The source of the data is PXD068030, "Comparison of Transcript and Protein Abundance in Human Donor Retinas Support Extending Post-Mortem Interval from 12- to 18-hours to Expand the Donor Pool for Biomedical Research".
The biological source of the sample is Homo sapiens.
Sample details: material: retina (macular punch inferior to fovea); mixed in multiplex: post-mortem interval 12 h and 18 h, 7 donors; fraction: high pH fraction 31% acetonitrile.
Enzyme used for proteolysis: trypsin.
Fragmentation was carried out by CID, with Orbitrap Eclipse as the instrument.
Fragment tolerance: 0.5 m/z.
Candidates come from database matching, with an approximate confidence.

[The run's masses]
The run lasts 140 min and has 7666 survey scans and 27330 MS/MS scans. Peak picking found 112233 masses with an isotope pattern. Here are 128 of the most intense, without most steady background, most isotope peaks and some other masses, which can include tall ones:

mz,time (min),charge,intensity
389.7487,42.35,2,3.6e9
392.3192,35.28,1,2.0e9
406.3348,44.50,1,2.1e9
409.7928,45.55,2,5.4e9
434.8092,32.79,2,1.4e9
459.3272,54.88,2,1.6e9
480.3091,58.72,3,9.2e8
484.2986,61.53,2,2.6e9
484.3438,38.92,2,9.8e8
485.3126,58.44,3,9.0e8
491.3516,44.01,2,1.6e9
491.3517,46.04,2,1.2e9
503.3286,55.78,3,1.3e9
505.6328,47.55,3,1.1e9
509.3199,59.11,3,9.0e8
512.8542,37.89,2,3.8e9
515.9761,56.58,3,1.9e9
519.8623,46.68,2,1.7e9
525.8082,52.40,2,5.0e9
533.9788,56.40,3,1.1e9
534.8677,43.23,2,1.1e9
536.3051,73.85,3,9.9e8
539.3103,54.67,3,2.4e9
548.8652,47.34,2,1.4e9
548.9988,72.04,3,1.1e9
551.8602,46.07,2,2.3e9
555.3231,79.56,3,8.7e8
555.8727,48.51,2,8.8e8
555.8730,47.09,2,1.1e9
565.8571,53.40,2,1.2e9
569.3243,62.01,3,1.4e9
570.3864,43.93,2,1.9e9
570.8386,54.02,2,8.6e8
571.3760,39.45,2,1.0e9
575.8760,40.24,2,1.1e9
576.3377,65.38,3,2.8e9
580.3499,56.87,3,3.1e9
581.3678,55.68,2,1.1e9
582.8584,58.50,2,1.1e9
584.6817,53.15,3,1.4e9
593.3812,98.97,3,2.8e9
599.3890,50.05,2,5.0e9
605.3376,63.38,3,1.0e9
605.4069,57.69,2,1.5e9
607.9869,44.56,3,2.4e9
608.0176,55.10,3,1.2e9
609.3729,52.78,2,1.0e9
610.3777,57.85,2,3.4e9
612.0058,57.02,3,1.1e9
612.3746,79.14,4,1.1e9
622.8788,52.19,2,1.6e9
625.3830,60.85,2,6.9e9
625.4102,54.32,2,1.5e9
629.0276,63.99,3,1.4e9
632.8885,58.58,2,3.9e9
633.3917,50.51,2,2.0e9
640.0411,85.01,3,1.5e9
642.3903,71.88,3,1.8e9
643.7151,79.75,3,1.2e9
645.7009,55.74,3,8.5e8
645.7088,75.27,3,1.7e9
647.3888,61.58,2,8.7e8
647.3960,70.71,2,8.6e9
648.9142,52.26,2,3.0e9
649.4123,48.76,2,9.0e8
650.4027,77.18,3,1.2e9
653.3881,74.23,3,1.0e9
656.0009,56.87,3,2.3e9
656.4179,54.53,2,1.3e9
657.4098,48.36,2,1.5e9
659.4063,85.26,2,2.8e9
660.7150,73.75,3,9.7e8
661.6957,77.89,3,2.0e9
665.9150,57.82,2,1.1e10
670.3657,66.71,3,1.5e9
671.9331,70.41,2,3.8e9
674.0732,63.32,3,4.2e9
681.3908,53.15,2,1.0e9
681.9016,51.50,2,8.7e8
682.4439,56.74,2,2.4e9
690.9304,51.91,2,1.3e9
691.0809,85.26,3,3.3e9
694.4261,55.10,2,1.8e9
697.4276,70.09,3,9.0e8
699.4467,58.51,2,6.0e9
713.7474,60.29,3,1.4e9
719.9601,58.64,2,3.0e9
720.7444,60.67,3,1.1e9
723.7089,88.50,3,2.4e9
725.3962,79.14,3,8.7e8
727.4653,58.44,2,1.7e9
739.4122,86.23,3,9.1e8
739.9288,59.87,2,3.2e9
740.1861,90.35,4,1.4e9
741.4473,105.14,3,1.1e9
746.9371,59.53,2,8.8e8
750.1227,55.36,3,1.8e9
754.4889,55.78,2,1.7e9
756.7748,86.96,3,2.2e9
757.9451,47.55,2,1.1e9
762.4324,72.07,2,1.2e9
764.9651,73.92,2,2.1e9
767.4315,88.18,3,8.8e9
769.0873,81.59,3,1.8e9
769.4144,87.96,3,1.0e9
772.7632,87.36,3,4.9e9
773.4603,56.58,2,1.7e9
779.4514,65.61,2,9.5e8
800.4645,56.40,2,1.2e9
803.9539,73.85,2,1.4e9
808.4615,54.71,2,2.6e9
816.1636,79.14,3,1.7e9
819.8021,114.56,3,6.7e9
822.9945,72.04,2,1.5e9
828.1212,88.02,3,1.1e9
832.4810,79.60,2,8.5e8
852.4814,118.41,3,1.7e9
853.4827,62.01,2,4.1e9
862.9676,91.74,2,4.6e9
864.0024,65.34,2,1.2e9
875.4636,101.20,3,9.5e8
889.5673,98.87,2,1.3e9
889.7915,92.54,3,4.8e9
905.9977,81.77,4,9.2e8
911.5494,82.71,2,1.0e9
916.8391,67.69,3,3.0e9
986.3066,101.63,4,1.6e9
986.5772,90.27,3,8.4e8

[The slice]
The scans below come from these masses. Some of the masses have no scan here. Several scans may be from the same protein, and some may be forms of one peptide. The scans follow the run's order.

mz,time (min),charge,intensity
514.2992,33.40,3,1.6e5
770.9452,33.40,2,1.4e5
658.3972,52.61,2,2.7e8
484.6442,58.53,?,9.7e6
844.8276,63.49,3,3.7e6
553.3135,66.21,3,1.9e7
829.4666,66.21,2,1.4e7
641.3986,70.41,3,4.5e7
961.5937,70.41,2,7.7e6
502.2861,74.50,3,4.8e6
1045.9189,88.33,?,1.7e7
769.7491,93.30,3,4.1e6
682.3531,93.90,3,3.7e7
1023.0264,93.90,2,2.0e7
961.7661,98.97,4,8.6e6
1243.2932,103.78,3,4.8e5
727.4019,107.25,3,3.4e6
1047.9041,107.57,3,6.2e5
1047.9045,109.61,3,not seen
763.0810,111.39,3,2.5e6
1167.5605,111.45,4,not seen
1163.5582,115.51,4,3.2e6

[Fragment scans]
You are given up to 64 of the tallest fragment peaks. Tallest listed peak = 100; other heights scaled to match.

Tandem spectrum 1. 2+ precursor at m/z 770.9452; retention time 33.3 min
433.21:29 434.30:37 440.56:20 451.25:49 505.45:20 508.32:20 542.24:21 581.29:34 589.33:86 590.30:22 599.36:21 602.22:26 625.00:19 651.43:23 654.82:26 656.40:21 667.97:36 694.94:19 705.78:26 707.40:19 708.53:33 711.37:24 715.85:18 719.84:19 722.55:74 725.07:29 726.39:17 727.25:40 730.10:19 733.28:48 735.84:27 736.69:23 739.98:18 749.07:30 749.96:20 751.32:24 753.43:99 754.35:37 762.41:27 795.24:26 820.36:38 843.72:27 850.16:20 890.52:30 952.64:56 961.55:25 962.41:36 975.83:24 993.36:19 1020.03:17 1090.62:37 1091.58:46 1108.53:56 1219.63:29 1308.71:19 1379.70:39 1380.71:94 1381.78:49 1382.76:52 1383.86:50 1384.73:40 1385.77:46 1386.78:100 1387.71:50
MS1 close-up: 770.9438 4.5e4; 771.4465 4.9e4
Identified fragments: y1 +K[TMTpro] 451.25; y3 +AE 651.43; y4 +A 722.55; y6 +TE 952.64; y8 +GV 1108.53; b1 +[TMTpro]-Q 433.21; b3 +GV 589.33; b6 +TEA 890.52; b7 +A 961.55; b8 +E 1090.62; b3 iso1 590.30
Best candidate: [TMTpro]-QGVTEAAEK[TMTpro]
Certainty: 0.95
Source protein: Gamma-synuclein (SNCG, O76070) (or a close relative)

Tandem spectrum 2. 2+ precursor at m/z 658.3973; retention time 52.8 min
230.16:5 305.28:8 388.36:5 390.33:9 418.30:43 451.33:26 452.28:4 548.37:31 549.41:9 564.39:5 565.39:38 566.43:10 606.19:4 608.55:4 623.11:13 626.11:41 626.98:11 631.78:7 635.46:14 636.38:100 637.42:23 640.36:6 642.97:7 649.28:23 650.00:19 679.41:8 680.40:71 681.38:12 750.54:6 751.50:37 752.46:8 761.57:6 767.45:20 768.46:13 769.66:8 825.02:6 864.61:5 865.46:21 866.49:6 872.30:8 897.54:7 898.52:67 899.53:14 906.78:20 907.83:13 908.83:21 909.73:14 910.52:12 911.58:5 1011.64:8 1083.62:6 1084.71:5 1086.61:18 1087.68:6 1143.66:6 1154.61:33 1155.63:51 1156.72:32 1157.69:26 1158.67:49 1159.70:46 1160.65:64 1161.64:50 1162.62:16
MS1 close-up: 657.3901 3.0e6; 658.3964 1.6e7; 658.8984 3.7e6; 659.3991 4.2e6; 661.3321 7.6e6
Identified fragments: y1 +K[TMTpro] 451.33; y4 +GGD 680.40; y5 +A 751.50; y6 +F 898.52; b1 +[TMTpro]-I 418.30; b2 +F 565.39; b3 +A 636.38; b5 +GG 750.54; b6 +D 865.46; a1 390.33; a3 608.55; prec-H2O++ 649.28; y1 iso1 452.28; b3 iso1 637.42; y4 iso1 681.38; y5 iso1 752.46; b6 iso1 866.49; y6 iso1 899.53
Best candidate: [TMTpro]-IFAGGDK[TMTpro]
Certainty: 0.99
Source protein: Neuronal growth regulator 1 (NEGR1, Q7Z3B1)

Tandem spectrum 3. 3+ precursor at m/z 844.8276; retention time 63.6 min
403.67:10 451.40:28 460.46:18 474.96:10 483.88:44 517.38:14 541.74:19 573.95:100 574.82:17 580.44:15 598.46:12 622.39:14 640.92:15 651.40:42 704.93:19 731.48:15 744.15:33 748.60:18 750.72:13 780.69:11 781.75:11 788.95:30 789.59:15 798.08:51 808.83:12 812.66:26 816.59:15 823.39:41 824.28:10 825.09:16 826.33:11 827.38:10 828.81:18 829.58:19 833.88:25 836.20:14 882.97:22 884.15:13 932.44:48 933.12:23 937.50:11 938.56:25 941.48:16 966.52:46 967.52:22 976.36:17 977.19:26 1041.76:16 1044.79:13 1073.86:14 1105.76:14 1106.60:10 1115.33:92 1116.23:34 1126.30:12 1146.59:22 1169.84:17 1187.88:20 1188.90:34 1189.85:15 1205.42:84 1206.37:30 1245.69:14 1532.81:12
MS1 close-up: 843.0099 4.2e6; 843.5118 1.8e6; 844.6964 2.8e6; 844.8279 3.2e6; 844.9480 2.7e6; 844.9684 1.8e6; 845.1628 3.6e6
Identified fragments: y1 +K[TMTpro] 451.40; y2 +E 580.44; y3 +A 651.40; y4 +V 750.72; y6 +TS 938.56; b4++ 541.74; b6++ +VV 640.92; b7++ +Q 704.93; b8++ +S 748.60; b9++ +V 798.08; b12++ +TSV 941.48; b13++ +A 977.19; b14++ +E 1041.76; b9-H2O++ 788.95; b11-H2O++ 882.97
Best candidate: [TMTpro]-TK[TMTpro]EN[Deamidated]VVQSVTSVAEK[TMTpro]
Certainty: 0.95
Source protein: Gamma-synuclein (SNCG, O76070)

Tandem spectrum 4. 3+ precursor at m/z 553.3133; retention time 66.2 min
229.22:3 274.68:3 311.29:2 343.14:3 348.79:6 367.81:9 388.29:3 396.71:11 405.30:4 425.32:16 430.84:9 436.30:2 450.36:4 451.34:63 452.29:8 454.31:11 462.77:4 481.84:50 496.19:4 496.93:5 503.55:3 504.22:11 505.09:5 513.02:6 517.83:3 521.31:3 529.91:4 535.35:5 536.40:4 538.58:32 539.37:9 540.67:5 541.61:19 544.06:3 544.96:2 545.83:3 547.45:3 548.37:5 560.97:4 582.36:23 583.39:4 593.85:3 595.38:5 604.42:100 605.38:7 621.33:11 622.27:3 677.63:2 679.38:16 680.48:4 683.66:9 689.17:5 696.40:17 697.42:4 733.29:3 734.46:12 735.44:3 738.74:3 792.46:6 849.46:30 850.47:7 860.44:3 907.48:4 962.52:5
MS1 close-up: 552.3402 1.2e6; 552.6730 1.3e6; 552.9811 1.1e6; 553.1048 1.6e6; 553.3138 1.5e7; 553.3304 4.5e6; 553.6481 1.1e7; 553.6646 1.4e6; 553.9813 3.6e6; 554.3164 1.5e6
Identified fragments: y1 +K[TMTpro] 451.34; y2 +M 582.36; y3 +N 696.40; y4++ +L 405.30; y5++ +D 462.77; b1 +[TMTpro]-M 436.30; b3 +NA 621.33; b4 +L 734.46; b4++ 367.81; b5 +D 849.46; b5++ 425.32; b6 +L 962.52; b6++ 481.84; b7++ +N 538.58; b8++ +M 604.42; y3-NH3 679.38; y4-NH3++ or y4-H2O++ 396.71; y1 iso1 452.29; y2 iso1 583.39; b3 iso1 622.27; y3-NH3 iso1 680.48; y3 iso1 697.42; b4 iso1 735.44; b5 iso1 850.47
Best candidate: [TMTpro]-MNALDLNMK[TMTpro]
Certainty: 0.99
Source protein: Heme oxygenase 2 (HMOX2, P30519)

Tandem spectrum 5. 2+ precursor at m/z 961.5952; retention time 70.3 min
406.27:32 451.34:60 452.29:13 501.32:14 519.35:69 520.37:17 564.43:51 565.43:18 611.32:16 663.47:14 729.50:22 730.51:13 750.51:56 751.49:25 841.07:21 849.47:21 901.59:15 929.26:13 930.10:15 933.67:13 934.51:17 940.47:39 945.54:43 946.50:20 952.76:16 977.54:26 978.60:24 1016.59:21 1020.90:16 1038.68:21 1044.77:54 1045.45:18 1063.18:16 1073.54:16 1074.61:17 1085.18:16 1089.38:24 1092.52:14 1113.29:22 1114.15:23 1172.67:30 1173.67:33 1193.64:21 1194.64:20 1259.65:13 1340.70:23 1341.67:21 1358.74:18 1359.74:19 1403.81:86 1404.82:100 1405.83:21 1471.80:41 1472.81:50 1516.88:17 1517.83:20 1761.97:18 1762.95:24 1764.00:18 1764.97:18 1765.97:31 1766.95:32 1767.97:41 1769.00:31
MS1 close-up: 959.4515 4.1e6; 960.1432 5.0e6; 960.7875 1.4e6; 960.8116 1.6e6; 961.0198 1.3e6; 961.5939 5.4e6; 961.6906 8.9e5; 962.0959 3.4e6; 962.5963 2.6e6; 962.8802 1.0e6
Identified fragments: y1 +K[TMTpro] 451.34; y2 +I 564.43; y3 +V 663.47; y4 +S 750.51; y5 +V 849.47; y6 +Q 977.54; y7 +D 1092.52; y8 +T 1193.64; y10 +PL 1403.81; y11 +L 1516.88; b1 +[TMTpro]-T 406.27; b2 +L 519.35; b4 +PL 729.50; b6 +TD 945.54; b7 +Q 1073.54; b8 +V 1172.67; b9 +S 1259.65; b10 +V 1358.74; b11 +I 1471.80; y7-H2O 1074.61; b2-H2O 501.32; b10-H2O 1340.70; prec-H2O++ 952.76; y1 iso1 452.29; b2 iso1 520.37; y2 iso1 565.43; b4 iso1 730.51; y4 iso1 751.49; b6 iso1 946.50; y8 iso1 1194.64; b10-H2O iso1 1341.67; b10 iso1 1359.74
Best candidate: [TMTpro]-TLPLTDQVSVIK[TMTpro]
Certainty: 0.99
Source protein: Splicing factor 3A subunit 1 (SF3A1, Q15459)

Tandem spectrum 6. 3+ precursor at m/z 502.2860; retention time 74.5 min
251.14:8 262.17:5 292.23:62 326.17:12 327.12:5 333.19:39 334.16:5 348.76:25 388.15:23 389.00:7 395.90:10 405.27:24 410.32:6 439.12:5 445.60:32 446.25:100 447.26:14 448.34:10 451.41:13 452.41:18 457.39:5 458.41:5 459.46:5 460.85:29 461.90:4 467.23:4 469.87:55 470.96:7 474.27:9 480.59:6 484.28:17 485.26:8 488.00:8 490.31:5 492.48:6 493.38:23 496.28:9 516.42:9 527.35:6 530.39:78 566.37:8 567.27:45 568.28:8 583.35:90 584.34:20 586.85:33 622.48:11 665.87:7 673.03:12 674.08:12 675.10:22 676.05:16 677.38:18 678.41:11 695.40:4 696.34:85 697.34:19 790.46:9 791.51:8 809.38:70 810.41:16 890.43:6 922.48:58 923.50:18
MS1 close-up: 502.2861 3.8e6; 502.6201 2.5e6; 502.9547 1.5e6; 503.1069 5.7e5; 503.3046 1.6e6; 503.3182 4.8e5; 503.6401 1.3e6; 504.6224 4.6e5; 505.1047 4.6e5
Identified fragments: y2 +SR 262.17; y3 +A 333.19; y4 +L 446.25; y5 +H 583.35; y5++ 292.23; y7++ +LL 405.27; y8++ +E 469.87; y9++ +D 527.35; b2 +[TMTpro]-FD 567.27; b5 +ELL 922.48; b6++ +H 530.39; b7++ +L 586.85; b8++ +A 622.48; b9++ +S 665.87; y8-H2O++ 460.85; y6++ or b3++ 348.76; y6 or b3 696.34; b4 or y7 809.38; prec-H2O+++ 496.28; y4 iso1 447.26; b2 iso1 568.28; y5 iso1 584.34; b5 iso1 923.50
Best candidate: [TMTpro]-FDELLHLASR
Certainty: 0.99
Source protein: 4'-phosphopantetheine phosphatase (PANK4, Q9NVE7)

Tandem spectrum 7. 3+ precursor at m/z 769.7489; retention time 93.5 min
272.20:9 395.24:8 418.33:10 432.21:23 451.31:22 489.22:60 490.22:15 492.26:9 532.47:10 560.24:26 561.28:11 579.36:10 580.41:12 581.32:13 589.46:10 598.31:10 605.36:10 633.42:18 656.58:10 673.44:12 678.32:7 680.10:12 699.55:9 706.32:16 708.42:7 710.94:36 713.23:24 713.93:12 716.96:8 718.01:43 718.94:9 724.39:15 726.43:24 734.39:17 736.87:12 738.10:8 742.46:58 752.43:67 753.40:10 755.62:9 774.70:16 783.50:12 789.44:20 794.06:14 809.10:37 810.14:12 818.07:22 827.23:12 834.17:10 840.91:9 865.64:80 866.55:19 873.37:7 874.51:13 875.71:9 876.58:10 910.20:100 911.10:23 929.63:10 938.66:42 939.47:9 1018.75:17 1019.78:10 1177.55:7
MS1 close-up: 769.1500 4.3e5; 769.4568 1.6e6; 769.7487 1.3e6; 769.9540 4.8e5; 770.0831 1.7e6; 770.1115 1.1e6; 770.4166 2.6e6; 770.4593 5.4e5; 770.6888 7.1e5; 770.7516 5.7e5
Identified fragments: y2 +PR 272.20; y3 +C[Carbamidomethyl] 432.21; y4 +G 489.22; y5 +A 560.24; y6 +L 673.44; y8 +LS 873.37; b1 +[TMTpro]-L 418.33; b2 +Y 581.32; b3 +P 678.32; b8 1177.55; b10++ +QE 718.01; b11++ +L 774.70; b12++ +S 818.07; b13++ +L 874.51; b14++ +A 910.20; b15++ +G 938.66; b16++ +C[Carbamidomethyl] 1018.75; b12-H2O++ 809.10; b13-H2O++ 865.64; b15-H2O++ 929.63; y4 iso1 490.22; y5 iso1 561.28
Best candidate: [TMTpro]-LYPLADSLQELSLAGC[Carbamidomethyl]PR
Certainty: 0.99
Source protein: Distal membrane-arm assembly complex protein 2 (DMAC2, Q9NW81)

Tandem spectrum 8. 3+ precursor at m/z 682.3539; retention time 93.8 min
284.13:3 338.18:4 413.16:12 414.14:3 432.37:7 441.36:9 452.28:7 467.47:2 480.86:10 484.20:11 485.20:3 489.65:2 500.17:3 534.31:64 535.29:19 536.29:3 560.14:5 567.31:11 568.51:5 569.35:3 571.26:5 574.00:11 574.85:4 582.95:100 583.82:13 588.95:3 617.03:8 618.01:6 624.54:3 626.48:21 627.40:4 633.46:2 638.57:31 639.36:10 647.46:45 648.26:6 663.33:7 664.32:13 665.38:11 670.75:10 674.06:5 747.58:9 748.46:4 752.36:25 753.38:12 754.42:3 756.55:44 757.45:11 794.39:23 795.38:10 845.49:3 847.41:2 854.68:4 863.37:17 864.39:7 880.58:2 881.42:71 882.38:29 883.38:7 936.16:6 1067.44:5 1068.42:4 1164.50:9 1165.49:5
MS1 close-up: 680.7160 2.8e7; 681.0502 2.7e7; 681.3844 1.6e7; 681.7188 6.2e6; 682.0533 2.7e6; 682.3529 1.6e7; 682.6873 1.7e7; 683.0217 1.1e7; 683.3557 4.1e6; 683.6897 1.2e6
Identified fragments: y2 +YR 338.18; y4 +PV 534.31; y6 +AF 752.36; y7++ +E 441.36; y8 +W 1067.44; y10++ +SP 626.48; b1 +[TMTpro]-F 452.28; b2 +D 567.31; b4 +LN 794.39; b8++ 647.46; b10++ +AF 756.55; y5-NH3 664.32; b8-H2O++ 638.57; b10-H2O++ 747.58; b12-H2O++ 845.49; b7-H2O++ or y9-H2O++ 574.00; y9++ or b7++ 582.95; y7-H2O or b5-H2O 863.37; y7 or b5 881.42; y9 or b7 1164.50; y4 iso1 535.29; y6 iso1 753.38; b4 iso1 795.38; y8 iso1 1068.42
Best candidate: [TMTpro]-FDLNSPWEAFPVYR
Certainty: 0.99
Source protein: NADH dehydrogenase [ubiquinone] iron-sulfur protein 3, mitochondrial (NDUFS3, O75489)

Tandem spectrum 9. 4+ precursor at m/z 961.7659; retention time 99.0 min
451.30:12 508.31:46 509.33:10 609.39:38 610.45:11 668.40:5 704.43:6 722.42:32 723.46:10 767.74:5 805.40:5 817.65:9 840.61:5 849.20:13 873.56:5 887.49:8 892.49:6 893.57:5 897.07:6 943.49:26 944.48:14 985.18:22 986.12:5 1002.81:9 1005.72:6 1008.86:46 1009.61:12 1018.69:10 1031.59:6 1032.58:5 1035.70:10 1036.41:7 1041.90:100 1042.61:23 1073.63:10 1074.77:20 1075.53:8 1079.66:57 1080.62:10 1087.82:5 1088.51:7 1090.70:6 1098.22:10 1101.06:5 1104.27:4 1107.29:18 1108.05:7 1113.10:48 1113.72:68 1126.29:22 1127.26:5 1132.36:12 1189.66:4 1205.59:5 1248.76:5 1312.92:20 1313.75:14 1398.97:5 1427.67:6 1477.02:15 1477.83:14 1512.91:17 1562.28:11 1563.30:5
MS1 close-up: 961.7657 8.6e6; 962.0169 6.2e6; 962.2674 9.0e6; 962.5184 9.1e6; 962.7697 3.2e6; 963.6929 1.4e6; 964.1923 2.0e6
Identified fragments: y1 +K[TMTpro] 451.30; y2 +G 508.31; y3 +T 609.39; y4 +L 722.42; y6 +AV 892.49; y14++ 849.20; b3 +[TMTpro]-SIY 668.40; b5 +FQ 943.49; b11++ 817.65; b16++ 1074.77; b20++ 1312.92; b22++ +N[Deamidated]G 1398.97; b23++ +G 1427.67; b24++ +V 1477.02; b26++ +AV 1562.28; y4-H2O 704.43; y8-NH3 1031.59; y2 iso1 509.33; y3 iso1 610.45; y4 iso1 723.46; b5 iso1 944.48
Best candidate: [TMTpro]-SIYFQPPSFYVSAQDLPHIEN[Deamidated]GGVAVLTGK[TMTpro]
Certainty: 0.55
Competing matches: [TMTpro]-SIYFQ[Deamidated]PPSFYVSAQDLPHIENGGVAVLTGK[TMTpro], probability 0.20; [TMTpro]-SIYFQPPSFYVSAQ[Deamidated]DLPHIENGGVAVLTGK[TMTpro], probability 0.10; another sequence or form, probability 0.15
Source protein: Apoptosis-inducing factor 1, mitochondrial (AIFM1, O95831)

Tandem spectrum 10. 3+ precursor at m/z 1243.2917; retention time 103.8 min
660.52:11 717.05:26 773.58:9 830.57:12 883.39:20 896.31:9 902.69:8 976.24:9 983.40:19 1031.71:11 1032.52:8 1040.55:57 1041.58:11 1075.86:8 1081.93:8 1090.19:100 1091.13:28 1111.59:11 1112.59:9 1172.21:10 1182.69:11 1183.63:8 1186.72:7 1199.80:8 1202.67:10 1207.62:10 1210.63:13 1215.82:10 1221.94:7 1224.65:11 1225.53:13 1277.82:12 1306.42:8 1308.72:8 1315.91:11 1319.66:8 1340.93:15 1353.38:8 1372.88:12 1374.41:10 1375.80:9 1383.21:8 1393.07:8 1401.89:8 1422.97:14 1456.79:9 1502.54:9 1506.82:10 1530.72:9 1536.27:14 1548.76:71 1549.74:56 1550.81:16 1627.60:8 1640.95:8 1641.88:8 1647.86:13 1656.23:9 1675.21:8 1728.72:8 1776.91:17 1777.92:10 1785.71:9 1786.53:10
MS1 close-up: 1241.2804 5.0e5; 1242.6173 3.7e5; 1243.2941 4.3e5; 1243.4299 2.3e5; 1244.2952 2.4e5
Identified fragments: y7 896.31; y8 +S 983.40; y9 +Q 1111.59; y10 +L 1224.65; y13 +PQV 1548.76; y14 +V 1647.86; y25++ 1422.97; b5 883.39; b8 +LGE 1182.69; b9 +H 1319.66; b9++ 660.52; b10++ +L 717.05; b11++ +L 773.58; b12++ +N 830.57; b14++ +SG 902.69; b15++ +F 976.24; b16++ +E 1040.55; b17++ +V 1090.19; b19++ +PQ 1202.67; b21++ +VL 1308.72; b22++ +Q 1372.88; y10-NH3 1207.62; y15 or b29++ 1776.91; y9 iso1 1112.59; b8 iso1 1183.63; y13 iso1 1549.74
Best candidate: [TMTpro]-VFGC[Carbamidomethyl]DLGEHLLNSGFEVPQVLQSC[Carbamidomethyl]TAFIER via the M+1 peak
Certainty: 0.99
Source protein: Rho GTPase-activating protein 32 (ARHGAP32, A7KAX9)

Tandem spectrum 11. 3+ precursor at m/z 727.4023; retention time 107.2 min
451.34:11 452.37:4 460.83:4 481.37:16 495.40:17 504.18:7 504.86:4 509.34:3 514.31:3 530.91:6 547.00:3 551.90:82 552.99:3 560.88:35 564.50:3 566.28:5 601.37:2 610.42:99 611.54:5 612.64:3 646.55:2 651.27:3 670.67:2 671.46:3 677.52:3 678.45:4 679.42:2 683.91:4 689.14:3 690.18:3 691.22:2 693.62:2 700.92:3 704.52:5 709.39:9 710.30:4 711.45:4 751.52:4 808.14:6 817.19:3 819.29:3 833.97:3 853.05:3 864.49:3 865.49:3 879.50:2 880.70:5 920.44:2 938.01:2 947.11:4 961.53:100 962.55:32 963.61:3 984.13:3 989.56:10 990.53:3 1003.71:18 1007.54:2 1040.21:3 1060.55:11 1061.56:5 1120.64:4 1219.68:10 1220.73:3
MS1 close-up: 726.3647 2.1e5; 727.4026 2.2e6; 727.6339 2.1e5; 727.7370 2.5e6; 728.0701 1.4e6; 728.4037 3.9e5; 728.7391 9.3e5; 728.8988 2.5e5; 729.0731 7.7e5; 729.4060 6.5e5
Identified fragments: y3 +YIR 451.34; y4 +D 566.28; y7 +NAL 864.49; y8 +P 961.53; y8++ 481.37; y9 +V 1060.55; y9++ 530.91; b3 +[TMTpro]-FPE 678.45; b5 +LE 920.44; b6 +S 1007.54; b7 +L 1120.64; b7++ 560.88; b8 +V 1219.68; b8++ 610.42; b15++ 1003.71; b6-H2O 989.56; y8 iso1 962.55; b6-H2O iso1 990.53; y9 iso1 1061.56; b8 iso1 1220.73
Best candidate: [TMTpro]-FPELESLVPNALDYIR
Certainty: 0.99
Source protein: U4/U6 small nuclear ribonucleoprotein Prp31 (PRPF31, Q8WWY3)

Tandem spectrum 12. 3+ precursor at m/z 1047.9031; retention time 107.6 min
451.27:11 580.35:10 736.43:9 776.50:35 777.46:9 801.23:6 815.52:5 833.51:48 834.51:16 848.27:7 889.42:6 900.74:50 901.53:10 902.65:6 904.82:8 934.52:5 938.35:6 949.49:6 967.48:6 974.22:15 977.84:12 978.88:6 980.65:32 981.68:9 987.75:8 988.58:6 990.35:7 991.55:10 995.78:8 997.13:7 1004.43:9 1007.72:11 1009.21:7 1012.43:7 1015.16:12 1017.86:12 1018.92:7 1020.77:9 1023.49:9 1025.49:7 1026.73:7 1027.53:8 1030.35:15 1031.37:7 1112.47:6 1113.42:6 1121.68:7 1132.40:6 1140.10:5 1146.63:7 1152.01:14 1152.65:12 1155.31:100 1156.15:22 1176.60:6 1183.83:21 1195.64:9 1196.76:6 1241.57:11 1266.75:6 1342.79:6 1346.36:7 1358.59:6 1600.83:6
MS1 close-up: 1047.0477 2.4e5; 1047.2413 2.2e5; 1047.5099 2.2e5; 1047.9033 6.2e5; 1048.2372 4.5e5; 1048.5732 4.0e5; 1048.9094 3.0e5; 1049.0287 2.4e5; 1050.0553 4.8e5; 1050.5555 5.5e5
Identified fragments: y1 +K[TMTpro] 451.27; y2 +E 580.35; y4 +PV 776.50; y5 +G 833.51; y6 +F 980.65; y8 +SQ 1195.64; y9 +F 1342.79; y14++ 949.49; b11++ 736.43; b12 +E 1600.83; b14++ +QA 900.74; b15++ +F 974.22; b16++ +S 1017.86; b18++ +QF 1155.31; b19++ +G 1183.83; b22++ +PVE 1346.36; y4 iso1 777.46; y5 iso1 834.51; y6 iso1 981.68; y8 iso1 1196.76
Best candidate: [TMTpro]-NLSPVVSN[Deamidated]ELLEQAFSQFGPVEK[TMTpro]
Certainty: 0.45
Competing matches: [TMTpro]-N[Deamidated]LSPVVSNELLEQAFSQFGPVEK[TMTpro], probability 0.45
Source protein: Paraspeckle component 1 (PSPC1, Q8WXF1)

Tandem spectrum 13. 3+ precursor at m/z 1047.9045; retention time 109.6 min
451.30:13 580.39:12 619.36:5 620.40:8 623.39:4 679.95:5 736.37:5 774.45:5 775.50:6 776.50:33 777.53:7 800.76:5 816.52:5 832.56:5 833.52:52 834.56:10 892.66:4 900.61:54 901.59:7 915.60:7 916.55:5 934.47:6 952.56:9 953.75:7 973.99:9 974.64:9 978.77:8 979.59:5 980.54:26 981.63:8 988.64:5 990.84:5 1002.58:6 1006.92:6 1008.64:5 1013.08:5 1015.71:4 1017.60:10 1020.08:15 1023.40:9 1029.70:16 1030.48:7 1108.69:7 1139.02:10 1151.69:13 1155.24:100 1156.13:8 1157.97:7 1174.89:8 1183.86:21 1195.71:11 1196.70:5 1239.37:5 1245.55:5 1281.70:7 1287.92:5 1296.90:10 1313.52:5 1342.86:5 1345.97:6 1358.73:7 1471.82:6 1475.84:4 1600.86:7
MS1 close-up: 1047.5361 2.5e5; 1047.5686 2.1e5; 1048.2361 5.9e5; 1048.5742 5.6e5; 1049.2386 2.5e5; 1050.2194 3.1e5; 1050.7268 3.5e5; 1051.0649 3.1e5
Identified fragments: y1 +K[TMTpro] 451.30; y2 +E 580.39; y4 +PV 776.50; y5 +G 833.52; y6 +F 980.54; y7 +Q 1108.69; y8 +S 1195.71; y9 +F 1342.86; y13++ 892.66; b3 +[TMTpro]-N[Deamidated]LS 620.40; b6 +PVV 915.60; b7 +S 1002.58; b9 +NE 1245.55; b10 +L 1358.73; b11 +L 1471.82; b11++ 736.37; b12 +E 1600.86; b14++ +QA 900.61; b15++ +F 973.99; b16++ +S 1017.60; b18++ +QF 1155.24; b19++ +G 1183.86; b21++ +PV 1281.70; b16-H2O++ 1008.64; y4 iso1 777.53; y5 iso1 834.56; b6 iso1 916.55; y6 iso1 981.63; y8 iso1 1196.70
Best candidate: [TMTpro]-N[Deamidated]LSPVVSNELLEQAFSQFGPVEK[TMTpro]
Certainty: 0.90
Source protein: Paraspeckle component 1 (PSPC1, Q8WXF1)

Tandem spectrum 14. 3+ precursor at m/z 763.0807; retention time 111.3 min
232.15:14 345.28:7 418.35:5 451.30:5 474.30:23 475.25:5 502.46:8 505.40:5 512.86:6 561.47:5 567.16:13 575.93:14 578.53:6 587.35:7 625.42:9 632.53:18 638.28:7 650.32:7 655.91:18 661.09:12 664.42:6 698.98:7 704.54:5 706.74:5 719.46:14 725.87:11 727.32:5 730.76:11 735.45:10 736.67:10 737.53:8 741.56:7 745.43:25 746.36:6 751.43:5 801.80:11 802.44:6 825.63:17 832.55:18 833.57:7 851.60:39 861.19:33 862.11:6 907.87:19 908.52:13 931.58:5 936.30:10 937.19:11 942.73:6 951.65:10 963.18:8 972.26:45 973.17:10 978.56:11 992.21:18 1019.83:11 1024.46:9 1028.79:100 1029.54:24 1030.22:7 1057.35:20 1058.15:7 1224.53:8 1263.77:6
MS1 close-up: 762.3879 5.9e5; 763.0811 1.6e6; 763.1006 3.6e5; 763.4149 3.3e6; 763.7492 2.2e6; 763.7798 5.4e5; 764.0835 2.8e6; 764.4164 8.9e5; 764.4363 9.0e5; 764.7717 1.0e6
Identified fragments: y2 +GR 232.15; y3 +L 345.28; y5 +C[Trioxidation]A 567.16; y6 +A 638.28; y7 +L 751.43; y10 +GSE 1024.46; y10++ 512.86; b2 +[TMTpro]-SI 505.40; b4 +TI 719.46; b5 +I 832.55; b8++ +GGG 502.46; b9++ +F 575.93; b10 +L 1263.77; b10++ 632.53; b11++ +G 661.09; b12++ +S 704.54; b14++ +EL 825.63; b15++ +A 861.19; b16++ +C[Trioxidation] 936.30; b17++ +A 972.26; b18++ +L 1028.79; b19++ +G 1057.35; b17-H2O++ 963.18; b18-H2O++ 1019.83; a3 578.53; b5 iso1 833.57
Best candidate: [TMTpro]-SITIIGGGFLGSELAC[Trioxidation]ALGR
Certainty: 0.40
Competing matches: another sequence or form, probability 0.60
Source protein: Apoptosis-inducing factor 1, mitochondrial (AIFM1, O95831), if the peptide is right

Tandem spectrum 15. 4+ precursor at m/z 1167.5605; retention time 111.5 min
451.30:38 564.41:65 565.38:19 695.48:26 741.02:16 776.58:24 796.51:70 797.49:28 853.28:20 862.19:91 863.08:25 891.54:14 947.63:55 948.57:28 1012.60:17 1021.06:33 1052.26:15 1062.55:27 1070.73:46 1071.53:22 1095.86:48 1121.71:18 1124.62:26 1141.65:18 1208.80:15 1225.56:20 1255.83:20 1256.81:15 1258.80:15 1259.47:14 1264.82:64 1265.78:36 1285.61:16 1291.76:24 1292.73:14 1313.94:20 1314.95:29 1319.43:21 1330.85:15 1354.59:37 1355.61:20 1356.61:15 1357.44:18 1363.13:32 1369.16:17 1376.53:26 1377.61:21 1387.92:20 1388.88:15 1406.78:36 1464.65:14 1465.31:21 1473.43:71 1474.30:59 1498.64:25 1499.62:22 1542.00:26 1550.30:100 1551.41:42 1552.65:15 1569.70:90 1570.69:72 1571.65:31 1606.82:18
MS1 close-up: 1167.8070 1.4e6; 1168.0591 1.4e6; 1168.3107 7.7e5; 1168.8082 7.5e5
Identified fragments: y1 +K[TMTpro] 451.30; y2 +L 564.41; y3 +M 695.48; y4 +T 796.51; y7 +PEV 1121.71; y9 +NG 1292.73; y13++ 862.19; y19++ 1264.82; y21++ +FV 1387.92; b6 1062.55; b7 +Y 1225.56; b8 +E 1354.59; b10 +GS 1498.64; b11 +A 1569.70; b14++ +PNL 947.63; b22++ 1473.43; y2 iso1 565.38; y4 iso1 797.49; b8 iso1 1355.61; b10 iso1 1499.62; b11 iso1 1570.69
Best candidate: [TMTpro]-MFSYDNYEGSAPNLFVWNDM[Oxidation]NEPSVFNGPEVTMLK[TMTpro]
Certainty: 0.90
Source protein: Neutral alpha-glucosidase AB (GANAB, Q14697)

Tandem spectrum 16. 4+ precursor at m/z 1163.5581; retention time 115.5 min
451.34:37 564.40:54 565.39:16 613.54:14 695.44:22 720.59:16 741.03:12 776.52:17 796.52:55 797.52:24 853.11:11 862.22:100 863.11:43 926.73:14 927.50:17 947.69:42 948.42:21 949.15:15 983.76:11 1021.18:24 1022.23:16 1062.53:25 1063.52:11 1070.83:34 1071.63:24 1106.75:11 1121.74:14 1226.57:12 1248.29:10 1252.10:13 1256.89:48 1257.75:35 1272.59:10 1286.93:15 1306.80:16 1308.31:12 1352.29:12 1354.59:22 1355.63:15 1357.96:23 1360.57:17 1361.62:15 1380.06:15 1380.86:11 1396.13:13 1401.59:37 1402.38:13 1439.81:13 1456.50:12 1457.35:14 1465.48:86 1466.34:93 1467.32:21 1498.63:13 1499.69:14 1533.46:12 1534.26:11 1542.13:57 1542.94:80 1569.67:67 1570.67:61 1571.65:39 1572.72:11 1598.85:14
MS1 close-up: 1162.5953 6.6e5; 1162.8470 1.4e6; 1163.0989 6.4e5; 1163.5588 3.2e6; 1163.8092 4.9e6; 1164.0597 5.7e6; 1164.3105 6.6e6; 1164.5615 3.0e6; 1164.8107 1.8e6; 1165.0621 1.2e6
Compared with scan 15, this peptide measures about 16.01 Da lighter. Shared peaks include scan 15's b10, b11, y1, y2, y3, y4, y7 and y13++. Moved by the same mass, divided by the ion's charge: that scan's b22++ to 1465.48, y19++ to 1256.89, y21++ to 1380.06.
Identified fragments: y1 +K[TMTpro] 451.34; y2 +L 564.40; y3 +M 695.44; y4 +T 796.52; y7 +PEV 1121.74; y10 +FNG 1439.81; y10++ 720.59; y13++ +PSV 862.22; y14++ +E 926.73; y15++ +N 983.76; y17++ +DM 1106.75; y19++ +WN 1256.89; y21++ +FV 1380.06; y24++ +PNL 1542.13; b5 948.42; b6 +N 1062.53; b8 +YE 1354.59; b10 +GS 1498.63; b11 +A 1569.67; b22++ 1465.48; y2 iso1 565.39; y4 iso1 797.52; b6 iso1 1063.52; b8 iso1 1355.63; b10 iso1 1499.69; b11 iso1 1570.67
Best candidate: [TMTpro]-MFSYDNYEGSAPNLFVWNDMNEPSVFNGPEVTMLK[TMTpro]
Certainty: 0.99
Source protein: Neutral alpha-glucosidase AB (GANAB, Q14697)

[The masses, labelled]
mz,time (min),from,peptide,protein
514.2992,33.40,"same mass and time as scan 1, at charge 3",[TMTpro]-QGVTEAAEK[TMTpro],SNCG (or a close relative)
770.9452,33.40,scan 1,[TMTpro]-QGVTEAAEK[TMTpro],SNCG (or a close relative)
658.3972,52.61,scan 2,[TMTpro]-IFAGGDK[TMTpro],NEGR1
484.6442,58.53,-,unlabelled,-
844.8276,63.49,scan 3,[TMTpro]-TK[TMTpro]EN[Deamidated]VVQSVTSVAEK[TMTpro],SNCG
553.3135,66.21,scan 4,[TMTpro]-MNALDLNMK[TMTpro],HMOX2
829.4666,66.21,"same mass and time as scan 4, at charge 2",[TMTpro]-MNALDLNMK[TMTpro],HMOX2
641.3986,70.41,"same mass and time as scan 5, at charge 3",[TMTpro]-TLPLTDQVSVIK[TMTpro],SF3A1
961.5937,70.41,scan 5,[TMTpro]-TLPLTDQVSVIK[TMTpro],SF3A1
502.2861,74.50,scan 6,[TMTpro]-FDELLHLASR,PANK4
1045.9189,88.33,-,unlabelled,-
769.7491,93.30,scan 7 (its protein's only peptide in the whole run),[TMTpro]-LYPLADSLQELSLAGC[Carbamidomethyl]PR,DMAC2 (rests on one peptide)
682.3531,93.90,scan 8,[TMTpro]-FDLNSPWEAFPVYR,NDUFS3
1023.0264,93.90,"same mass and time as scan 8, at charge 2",[TMTpro]-FDLNSPWEAFPVYR,NDUFS3
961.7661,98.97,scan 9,[TMTpro]-SIYFQPPSFYVSAQDLPHIEN[Deamidated]GGVAVLTGK[TMTpro] (site uncertain),AIFM1
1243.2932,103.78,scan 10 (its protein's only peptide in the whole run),[TMTpro]-VFGC[Carbamidomethyl]DLGEHLLNSGFEVPQVLQSC[Carbamidomethyl]TAFIER via the M+1 peak,ARHGAP32 (rests on one peptide)
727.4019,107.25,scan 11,[TMTpro]-FPELESLVPNALDYIR,PRPF31
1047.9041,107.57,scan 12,[TMTpro]-NLSPVVSN[Deamidated]ELLEQAFSQFGPVEK[TMTpro] (site uncertain),PSPC1
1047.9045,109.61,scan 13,[TMTpro]-N[Deamidated]LSPVVSNELLEQAFSQFGPVEK[TMTpro],PSPC1
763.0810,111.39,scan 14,[TMTpro]-SITIIGGGFLGSELAC[Trioxidation]ALGR (only a guess),"AIFM1, if the peptide is right"
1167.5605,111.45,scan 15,[TMTpro]-MFSYDNYEGSAPNLFVWNDM[Oxidation]NEPSVFNGPEVTMLK[TMTpro],GANAB
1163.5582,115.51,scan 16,[TMTpro]-MFSYDNYEGSAPNLFVWNDMNEPSVFNGPEVTMLK[TMTpro],GANAB

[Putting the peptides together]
- Scans 1 and 3: 2 peptides of Gamma-synuclein (SNCG, O76070). These scans cover residues 24-32 and 44-58 of its 127 residues. 1 of the peptides could also come from a close relative.